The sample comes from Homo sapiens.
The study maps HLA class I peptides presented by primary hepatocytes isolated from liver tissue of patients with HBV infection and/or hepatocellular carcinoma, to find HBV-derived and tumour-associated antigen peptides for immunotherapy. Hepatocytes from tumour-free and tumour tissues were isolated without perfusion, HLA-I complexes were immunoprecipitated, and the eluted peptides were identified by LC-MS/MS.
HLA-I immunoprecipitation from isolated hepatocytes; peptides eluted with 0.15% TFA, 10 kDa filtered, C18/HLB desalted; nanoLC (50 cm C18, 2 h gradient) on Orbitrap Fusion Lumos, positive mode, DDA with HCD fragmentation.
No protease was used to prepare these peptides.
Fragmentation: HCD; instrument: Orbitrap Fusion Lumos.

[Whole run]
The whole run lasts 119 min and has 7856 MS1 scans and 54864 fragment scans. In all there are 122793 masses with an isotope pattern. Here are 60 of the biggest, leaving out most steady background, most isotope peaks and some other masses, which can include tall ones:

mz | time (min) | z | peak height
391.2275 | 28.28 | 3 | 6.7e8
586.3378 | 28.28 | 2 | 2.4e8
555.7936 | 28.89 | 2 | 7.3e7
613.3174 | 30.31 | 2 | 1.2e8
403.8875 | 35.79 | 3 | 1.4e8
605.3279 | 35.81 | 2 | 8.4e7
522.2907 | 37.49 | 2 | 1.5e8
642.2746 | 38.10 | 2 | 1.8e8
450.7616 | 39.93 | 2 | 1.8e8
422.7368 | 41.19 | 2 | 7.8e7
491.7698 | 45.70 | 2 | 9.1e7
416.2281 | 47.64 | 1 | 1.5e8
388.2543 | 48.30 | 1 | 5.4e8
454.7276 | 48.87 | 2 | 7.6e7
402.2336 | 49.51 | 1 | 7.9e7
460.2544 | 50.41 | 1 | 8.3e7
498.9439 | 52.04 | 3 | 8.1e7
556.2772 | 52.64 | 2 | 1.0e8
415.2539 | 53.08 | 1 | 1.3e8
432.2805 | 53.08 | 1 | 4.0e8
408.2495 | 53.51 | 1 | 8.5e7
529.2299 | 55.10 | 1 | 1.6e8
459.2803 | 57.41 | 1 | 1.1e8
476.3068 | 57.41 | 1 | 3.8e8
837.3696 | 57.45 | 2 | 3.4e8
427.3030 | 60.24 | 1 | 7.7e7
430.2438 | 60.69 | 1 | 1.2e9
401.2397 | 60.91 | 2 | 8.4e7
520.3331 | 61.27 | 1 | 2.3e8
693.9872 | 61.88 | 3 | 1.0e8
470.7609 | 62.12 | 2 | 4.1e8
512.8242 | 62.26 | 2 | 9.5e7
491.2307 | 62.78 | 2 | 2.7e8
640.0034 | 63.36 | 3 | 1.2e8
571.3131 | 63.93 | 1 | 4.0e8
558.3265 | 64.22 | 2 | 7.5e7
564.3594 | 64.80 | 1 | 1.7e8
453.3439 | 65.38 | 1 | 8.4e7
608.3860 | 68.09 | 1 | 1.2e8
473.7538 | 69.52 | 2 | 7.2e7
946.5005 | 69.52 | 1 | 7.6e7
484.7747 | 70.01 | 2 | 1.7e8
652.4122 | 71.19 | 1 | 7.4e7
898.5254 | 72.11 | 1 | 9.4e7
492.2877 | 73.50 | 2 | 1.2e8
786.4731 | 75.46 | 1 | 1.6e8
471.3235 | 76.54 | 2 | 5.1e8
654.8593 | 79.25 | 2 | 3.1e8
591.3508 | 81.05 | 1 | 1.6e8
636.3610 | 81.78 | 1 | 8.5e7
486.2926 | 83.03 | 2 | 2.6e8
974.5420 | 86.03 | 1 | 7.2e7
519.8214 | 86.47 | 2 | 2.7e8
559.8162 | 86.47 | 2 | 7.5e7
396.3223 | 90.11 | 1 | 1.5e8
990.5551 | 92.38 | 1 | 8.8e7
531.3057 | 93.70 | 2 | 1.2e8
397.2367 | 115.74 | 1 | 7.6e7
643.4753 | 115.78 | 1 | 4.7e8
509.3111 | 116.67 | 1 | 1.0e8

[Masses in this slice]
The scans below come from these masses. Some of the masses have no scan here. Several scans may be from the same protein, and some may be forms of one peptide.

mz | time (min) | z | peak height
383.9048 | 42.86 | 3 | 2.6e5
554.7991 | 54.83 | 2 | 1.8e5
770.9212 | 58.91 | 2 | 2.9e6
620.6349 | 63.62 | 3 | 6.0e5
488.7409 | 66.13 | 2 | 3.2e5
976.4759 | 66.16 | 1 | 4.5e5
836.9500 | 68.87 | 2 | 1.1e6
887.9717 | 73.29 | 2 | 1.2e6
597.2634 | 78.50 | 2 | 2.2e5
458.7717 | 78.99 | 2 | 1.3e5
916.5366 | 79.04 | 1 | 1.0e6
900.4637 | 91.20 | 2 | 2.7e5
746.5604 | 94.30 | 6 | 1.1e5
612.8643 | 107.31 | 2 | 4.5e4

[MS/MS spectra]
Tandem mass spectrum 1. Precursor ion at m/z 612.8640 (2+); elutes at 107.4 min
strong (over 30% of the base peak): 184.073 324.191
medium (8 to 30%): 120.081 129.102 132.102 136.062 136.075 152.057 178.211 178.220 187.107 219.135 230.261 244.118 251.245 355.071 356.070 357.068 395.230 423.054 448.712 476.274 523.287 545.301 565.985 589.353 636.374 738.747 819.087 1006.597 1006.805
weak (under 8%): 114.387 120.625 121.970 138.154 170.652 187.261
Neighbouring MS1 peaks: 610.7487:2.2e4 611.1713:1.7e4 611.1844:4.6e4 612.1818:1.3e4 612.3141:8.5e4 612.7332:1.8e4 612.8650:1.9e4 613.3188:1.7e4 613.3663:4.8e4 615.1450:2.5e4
Matches:
- (pyro)-QVLAQLIKESL, probability 99%
Source protein: Kynurenine/alpha-aminoadipate aminotransferase, mitochondrial (AADAT, Q8N5Z0)
Annotation:
324.191	b3
523.287	b5
395.230	b4
589.353	y5
132.102	y1
476.274	y4
636.374	b6
219.135	y2
1006.597	b9

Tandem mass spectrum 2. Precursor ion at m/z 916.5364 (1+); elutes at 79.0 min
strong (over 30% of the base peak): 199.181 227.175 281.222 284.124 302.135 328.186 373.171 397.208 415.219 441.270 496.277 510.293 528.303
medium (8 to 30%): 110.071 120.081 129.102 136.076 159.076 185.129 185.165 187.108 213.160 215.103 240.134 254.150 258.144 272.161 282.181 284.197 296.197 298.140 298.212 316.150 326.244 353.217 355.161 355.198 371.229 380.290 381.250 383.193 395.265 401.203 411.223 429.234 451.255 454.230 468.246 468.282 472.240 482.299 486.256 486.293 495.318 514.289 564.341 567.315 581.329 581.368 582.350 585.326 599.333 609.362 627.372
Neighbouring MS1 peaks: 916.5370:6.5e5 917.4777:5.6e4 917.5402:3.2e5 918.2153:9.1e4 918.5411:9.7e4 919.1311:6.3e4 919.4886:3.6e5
Matches:
- LLVDSVASL, probability 99%
Source protein: Alanine--glyoxylate aminotransferase (AGXT, P21549)
Annotation:
227.175	b2
284.124	int VDS-H2O
199.181	a2
302.135	int VDS
510.293	b5-H2O
415.219	int LVDS
528.303	b5
373.171	int DSVA
328.186	int LVD
441.270	b4
326.244	b3
609.362	b6-H2O
258.144	int SVA
401.203	int VDSV
371.229	y4-H2O
272.161	y3-H2O
240.134	int SVA-H2O
627.372	b6

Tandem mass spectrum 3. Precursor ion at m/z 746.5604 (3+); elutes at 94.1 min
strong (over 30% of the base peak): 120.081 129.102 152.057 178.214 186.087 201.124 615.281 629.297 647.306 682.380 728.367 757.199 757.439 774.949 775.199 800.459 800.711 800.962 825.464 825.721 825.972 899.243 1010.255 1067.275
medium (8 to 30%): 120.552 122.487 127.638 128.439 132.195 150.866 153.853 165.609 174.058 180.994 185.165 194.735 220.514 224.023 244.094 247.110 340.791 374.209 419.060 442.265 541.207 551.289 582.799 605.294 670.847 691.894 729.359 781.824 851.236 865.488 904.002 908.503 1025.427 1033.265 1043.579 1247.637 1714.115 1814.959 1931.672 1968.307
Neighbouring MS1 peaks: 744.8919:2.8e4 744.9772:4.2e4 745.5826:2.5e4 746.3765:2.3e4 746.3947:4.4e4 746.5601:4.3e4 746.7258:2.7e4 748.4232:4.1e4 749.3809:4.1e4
Matches: no peptide assigned

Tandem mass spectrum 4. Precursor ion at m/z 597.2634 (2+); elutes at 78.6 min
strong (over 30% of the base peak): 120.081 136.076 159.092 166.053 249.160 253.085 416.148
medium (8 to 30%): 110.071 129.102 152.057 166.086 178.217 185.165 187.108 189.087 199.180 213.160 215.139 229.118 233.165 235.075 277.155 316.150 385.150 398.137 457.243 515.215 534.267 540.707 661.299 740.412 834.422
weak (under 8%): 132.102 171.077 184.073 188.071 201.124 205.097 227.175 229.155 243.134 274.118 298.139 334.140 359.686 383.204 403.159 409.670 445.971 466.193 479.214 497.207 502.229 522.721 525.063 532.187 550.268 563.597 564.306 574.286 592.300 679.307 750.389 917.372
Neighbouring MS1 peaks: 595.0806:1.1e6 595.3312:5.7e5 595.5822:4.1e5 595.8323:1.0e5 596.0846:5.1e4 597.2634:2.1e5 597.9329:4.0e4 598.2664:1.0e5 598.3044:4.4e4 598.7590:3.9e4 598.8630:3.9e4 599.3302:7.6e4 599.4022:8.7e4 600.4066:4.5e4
Matches:
- YLWSEVYSM(ox), probability 99%
Source protein: Thimet oligopeptidase (THOP1, P52888)
Annotation:
253.085	y2
166.053	y1
136.076	immonium Y
249.160	a2
159.092	immonium W
416.148	y3
277.155	b2
189.087	y2-CH4SO
235.075	y2-H2O
316.150	int SEV
398.137	y3-H2O
385.150	int WSE-H2O
229.118	int EV
661.299	b5-H2O
515.215	y4
479.214	int SEVY
201.124	int EV-CO
917.372	y7
679.307	b5
502.229	int WSEV
403.159	int WSE
497.207	y4-H2O
298.139	int SEV-H2O
550.268	b4
274.118	int WS

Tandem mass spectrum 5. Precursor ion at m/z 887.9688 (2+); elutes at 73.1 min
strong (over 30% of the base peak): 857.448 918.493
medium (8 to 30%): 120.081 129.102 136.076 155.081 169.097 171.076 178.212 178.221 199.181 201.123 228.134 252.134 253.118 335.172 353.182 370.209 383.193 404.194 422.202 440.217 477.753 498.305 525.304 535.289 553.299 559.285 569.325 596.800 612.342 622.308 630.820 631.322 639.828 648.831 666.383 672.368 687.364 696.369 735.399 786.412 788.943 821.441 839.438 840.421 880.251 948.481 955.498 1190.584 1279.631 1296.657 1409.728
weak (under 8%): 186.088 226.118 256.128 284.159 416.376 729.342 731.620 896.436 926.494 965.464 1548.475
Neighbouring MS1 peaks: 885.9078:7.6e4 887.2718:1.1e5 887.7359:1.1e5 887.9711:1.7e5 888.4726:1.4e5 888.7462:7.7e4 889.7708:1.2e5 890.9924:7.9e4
Matches:
- SGSQKALNAPPGTSLISF, probability 90%
Source protein: Alanine--glyoxylate aminotransferase (AGXT, P21549)
Annotation:
918.493	y9
857.448	b9
672.368	b7
253.118	y2
786.412	b8
120.081	immonium F
821.441	y8
840.421	b9-NH3
559.285	b6
553.299	int PPGTSL
1409.728	b15
201.123	int SL
1296.657	b14
169.097	int AP
252.134	int PPG
639.828	b14-H2O++
370.209	int ALNA
440.217	int PPGTS
353.182	int PPGT
1279.631	b14-NH3
696.369	b15-H2O++
228.134	int LN
839.438	b9-H2O
648.831	b14++
477.753	b10++
155.081	int PG
596.800	b13-NH3++
186.088	int NA
256.128	int PGT

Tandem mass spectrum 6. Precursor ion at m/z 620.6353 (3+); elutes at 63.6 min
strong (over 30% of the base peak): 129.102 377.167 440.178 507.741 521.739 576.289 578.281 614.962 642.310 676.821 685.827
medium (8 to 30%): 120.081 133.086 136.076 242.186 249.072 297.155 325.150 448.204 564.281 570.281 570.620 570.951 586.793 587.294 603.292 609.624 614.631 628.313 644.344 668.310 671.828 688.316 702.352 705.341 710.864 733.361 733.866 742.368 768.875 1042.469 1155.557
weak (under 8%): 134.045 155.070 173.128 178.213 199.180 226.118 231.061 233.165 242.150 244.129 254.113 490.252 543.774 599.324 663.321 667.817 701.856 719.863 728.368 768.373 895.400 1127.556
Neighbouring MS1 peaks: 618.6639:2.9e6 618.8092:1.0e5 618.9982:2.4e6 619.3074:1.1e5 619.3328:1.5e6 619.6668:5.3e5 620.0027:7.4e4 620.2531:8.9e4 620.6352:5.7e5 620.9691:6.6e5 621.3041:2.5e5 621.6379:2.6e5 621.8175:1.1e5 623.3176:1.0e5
Matches:
- KKDFEYCQLQSKVED, probability 90%
Source protein: Myosin-3 (MYH3, P11055)
Annotation:
129.102	b2++
676.821	b11-H2O++
642.310	b10++
521.739	b8++
685.827	b11++
614.962	precursor-NH3+++
578.281	b9++
1042.469	b8
120.081	immonium F
1155.557	b9
614.631	precursor-H2O+++
688.316	y6-NH3
136.076	immonium Y
705.341	y6
1127.556	a9
244.129	int KD
242.150	int QL
490.252	y4
134.045	y1

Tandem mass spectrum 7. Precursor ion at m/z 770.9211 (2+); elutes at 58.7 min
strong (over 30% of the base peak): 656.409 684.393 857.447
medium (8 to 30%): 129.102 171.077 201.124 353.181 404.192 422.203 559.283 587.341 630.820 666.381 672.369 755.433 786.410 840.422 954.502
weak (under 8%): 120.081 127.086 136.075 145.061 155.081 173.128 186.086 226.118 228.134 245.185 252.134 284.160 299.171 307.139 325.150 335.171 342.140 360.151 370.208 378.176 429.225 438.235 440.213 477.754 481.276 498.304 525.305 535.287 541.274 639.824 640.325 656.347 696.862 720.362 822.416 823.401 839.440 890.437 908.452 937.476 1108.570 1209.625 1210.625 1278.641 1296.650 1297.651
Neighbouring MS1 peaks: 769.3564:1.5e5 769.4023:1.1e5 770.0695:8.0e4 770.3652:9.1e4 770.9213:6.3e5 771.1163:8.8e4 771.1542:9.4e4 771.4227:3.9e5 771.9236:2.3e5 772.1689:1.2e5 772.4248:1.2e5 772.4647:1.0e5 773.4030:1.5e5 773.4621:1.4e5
Against scan 5, the neutral mass is about 234.10 Da lighter. Shared peaks include scan 5's b6, b7, b8, b9, b10++ and b14. Shifted by that mass: scan 5's y8 to 587.341 (y6 here), y9 to 684.393 (y7 here).
Matches:
- SGSQKALNAPPGTSLI, probability 99%
Source protein: Alanine--glyoxylate aminotransferase (AGXT, P21549)
Annotation:
684.393	y7
857.447	b9
587.341	y6
840.422	b9-NH3
559.283	b6
672.369	b7
954.502	b10
786.410	b8
201.124	int SL
353.181	int PPGT
755.433	y8
666.381	y7-H2O
173.128	int SL-CO
839.440	b9-H2O
1278.641	b14-H2O
155.081	int PG
440.213	int PPGTS
245.185	y2
640.325	b14-NH3++
360.151	b4
342.140	b4-H2O
127.086	int PG-CO
1210.625	b13 isotope
477.754	b10++
370.208	int ALNA
1297.651	b14 isotope
252.134	int PPG
1296.650	b14
429.225	b9++
541.274	b6-H2O
228.134	int LN
937.476	b10-NH3
186.086	int NA
1209.625	b13
639.824	b14-H2O++
145.061	b2
1108.570	b12
299.171	int ALN
696.862	b15-NH3++

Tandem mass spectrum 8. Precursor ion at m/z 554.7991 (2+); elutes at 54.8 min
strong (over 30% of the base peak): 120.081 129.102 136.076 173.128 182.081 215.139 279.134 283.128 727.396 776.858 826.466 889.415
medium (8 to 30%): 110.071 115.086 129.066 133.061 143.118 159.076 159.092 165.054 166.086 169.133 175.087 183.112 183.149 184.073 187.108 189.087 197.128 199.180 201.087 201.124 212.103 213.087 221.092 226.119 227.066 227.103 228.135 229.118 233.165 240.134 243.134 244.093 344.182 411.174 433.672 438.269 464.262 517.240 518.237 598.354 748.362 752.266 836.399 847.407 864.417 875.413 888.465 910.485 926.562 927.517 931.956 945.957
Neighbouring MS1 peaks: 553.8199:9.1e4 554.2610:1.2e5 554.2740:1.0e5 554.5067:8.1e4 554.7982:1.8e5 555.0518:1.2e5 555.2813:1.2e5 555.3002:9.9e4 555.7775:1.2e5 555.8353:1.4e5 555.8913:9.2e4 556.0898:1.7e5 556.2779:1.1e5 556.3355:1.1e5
Matches:
- KALADVEVTY, probability 90%
Source protein: Thimet oligopeptidase (THOP1, P52888)
Annotation:
136.076	immonium Y
182.081	y1
283.128	y2
826.466	b8
727.396	b7
927.517	b9
910.485	b9-NH3
464.262	b9++
183.112	b2-NH3
598.354	b6

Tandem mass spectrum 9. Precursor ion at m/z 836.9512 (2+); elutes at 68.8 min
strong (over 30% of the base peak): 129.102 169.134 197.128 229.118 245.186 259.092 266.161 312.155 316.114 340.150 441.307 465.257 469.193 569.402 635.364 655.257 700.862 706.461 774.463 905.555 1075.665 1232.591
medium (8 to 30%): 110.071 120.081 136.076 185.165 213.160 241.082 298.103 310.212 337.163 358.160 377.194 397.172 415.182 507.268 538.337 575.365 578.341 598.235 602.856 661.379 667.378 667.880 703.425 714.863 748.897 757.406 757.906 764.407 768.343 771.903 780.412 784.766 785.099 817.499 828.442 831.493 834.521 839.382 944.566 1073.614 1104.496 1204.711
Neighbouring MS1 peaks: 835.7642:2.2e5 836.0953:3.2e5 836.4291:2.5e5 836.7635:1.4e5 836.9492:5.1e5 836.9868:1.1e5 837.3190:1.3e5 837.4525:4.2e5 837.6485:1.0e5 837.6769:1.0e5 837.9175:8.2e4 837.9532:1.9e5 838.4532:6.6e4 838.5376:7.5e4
Matches:
- (pyro)-QEVEEGLAQHKPVLL, probability 99%
Source protein: Alanine--glyoxylate aminotransferase (AGXT, P21549)
Annotation:
340.150	b3
655.257	b6
1232.591	b11
316.114	int EEG
312.155	a3
229.118	int EV
905.555	y8
1075.665	y10
441.307	y4
469.193	b4
569.402	y5
245.186	y2
266.161	int HK
197.128	int PV
465.257	int AQHK
259.092	int EE
706.461	y6
169.134	int PV-CO
598.235	b5
1204.711	y11
768.343	b7
358.160	int EVE
241.082	b2
310.212	int PVL
828.442	precursor-NH3++
1104.496	b10
714.863	b13++
213.160	int VL
538.337	y10++
337.163	int AQH
415.182	int VEEG
602.856	y11++
298.103	int EEG-H2O
110.071	immonium H
185.165	int VL-CO
667.880	y12++ isotope
817.499	y7-NH3
839.382	b8
667.378	y12++
834.521	y7

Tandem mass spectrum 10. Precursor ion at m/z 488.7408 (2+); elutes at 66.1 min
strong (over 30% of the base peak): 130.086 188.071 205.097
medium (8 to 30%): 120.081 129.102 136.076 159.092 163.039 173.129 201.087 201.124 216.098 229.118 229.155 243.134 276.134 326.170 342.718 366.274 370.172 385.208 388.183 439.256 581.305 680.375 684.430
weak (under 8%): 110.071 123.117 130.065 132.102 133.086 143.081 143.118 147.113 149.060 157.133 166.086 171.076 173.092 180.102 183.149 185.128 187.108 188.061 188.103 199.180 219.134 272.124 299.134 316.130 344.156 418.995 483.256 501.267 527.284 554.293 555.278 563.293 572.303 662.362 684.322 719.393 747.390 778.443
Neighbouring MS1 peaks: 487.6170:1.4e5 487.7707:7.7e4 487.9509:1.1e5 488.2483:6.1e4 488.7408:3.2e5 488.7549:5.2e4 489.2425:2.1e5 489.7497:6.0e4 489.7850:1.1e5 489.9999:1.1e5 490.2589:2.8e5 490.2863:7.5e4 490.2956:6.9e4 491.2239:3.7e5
Matches:
- NTTAIAEAW, probability 95%
Source protein: Tubulin alpha-1B chain (TUBA1B, P68363) (or a close relative)
Annotation:
205.097	y1
276.134	y2
370.172	b4-H2O
159.092	immonium W
216.098	b2
385.208	int AIAE
388.183	b4
299.134	b3-H2O
272.124	int AEA
188.103	a2
684.322	b7-NH3
554.293	b6-H2O
483.256	b5-H2O
555.278	b6-NH3
572.303	b6
501.267	b5

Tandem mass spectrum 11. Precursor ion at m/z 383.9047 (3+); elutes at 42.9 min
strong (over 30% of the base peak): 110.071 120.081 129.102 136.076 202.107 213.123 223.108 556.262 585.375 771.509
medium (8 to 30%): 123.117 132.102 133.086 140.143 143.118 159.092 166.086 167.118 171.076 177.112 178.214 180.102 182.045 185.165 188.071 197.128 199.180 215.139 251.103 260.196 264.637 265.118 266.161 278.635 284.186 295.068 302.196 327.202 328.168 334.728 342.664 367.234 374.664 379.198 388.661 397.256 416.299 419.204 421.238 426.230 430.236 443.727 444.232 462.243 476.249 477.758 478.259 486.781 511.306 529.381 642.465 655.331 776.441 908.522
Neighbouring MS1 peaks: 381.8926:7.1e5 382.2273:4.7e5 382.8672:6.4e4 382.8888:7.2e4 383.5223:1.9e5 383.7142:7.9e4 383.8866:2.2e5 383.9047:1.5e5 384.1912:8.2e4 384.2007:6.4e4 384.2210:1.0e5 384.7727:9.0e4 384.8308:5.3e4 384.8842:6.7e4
Matches:
- KSYELIRKI, probability 99%
Source protein: Inositol-tetrakisphosphate 1-kinase (ITPK1, Q13572)
Annotation:
136.076	immonium Y
771.509	y6
529.381	y4
642.465	y5
260.196	y2
416.299	y3
379.198	b3
132.102	y1
511.306	y8++

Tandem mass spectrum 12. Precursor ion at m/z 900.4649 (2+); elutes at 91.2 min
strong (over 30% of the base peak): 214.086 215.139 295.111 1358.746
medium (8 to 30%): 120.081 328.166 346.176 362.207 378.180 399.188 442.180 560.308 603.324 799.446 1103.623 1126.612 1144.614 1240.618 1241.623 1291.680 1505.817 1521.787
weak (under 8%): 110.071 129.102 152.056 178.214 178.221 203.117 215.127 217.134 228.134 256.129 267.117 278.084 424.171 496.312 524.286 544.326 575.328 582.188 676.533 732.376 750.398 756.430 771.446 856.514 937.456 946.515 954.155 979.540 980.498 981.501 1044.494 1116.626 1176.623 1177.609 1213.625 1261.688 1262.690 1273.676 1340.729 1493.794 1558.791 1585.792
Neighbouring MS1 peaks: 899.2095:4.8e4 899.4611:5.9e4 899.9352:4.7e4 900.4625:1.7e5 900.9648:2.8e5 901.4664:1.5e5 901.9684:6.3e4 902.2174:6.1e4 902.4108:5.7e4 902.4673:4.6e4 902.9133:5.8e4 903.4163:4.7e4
Matches:
- FM(ox)FPGTPLHPVPTFPV, probability 99%
Source protein: Muscleblind-like protein 2 (MBNL2, Q5VZF2)
Annotation:
215.139	y2
295.111	b2
1358.746	y13
120.081	immonium F
560.308	y5
1103.623	y10
603.324	int PGTPLH
442.180	b3
1505.817	y14
1241.623	b11 isotope
378.180	b3-CH4SO
1521.787	b14-CH4SO
362.207	y3
1240.618	b11
328.166	int PTF-H2O
346.176	int PTF
756.430	y7
1585.792	b14
544.326	int PLHPV
981.501	b9-CH4SO isotope
1262.690	y12 isotope
1261.688	y12
980.498	b9-CH4SO
1044.494	b9
267.117	a2
110.071	immonium H
1273.676	b12-CH4SO
1176.623	b11-CH4SO
1340.729	y13-H2O
424.171	b3-H2O
256.129	int PGT

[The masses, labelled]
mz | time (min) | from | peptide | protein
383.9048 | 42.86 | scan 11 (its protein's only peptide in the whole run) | KSYELIRKI | ITPK1 (rests on one peptide)
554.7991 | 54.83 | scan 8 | KALADVEVTY | THOP1
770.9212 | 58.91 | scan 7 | SGSQKALNAPPGTSLI | AGXT
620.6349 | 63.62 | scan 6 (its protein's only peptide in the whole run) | KKDFEYCQLQSKVED | MYH3 (rests on one peptide)
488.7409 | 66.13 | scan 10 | NTTAIAEAW | TUBA1B (or a close relative)
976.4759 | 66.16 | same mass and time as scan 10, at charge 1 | NTTAIAEAW | TUBA1B (or a close relative)
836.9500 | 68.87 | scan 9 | (pyro)-QEVEEGLAQHKPVLL | AGXT
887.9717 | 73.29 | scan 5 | SGSQKALNAPPGTSLISF | AGXT
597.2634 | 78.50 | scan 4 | YLWSEVYSM(ox) | THOP1
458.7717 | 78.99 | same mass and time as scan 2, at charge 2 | LLVDSVASL | AGXT
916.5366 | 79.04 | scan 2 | LLVDSVASL | AGXT
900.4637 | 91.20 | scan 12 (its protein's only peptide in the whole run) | FM(ox)FPGTPLHPVPTFPV | MBNL2 (rests on one peptide)
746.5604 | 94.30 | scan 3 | no label | -
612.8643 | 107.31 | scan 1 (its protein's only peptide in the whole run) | (pyro)-QVLAQLIKESL | AADAT (rests on one peptide)

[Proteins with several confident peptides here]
- Scans 2, 5, 7 and 9: 4 peptides of Alanine--glyoxylate aminotransferase (AGXT, P21549). These scans cover residues 137-151, 180-188 and 205-222 of its 392 residues.
- Scans 4 and 8: 2 peptides of Thimet oligopeptidase (THOP1, P52888). These scans cover residues 66-75 and 612-620 of its 689 residues.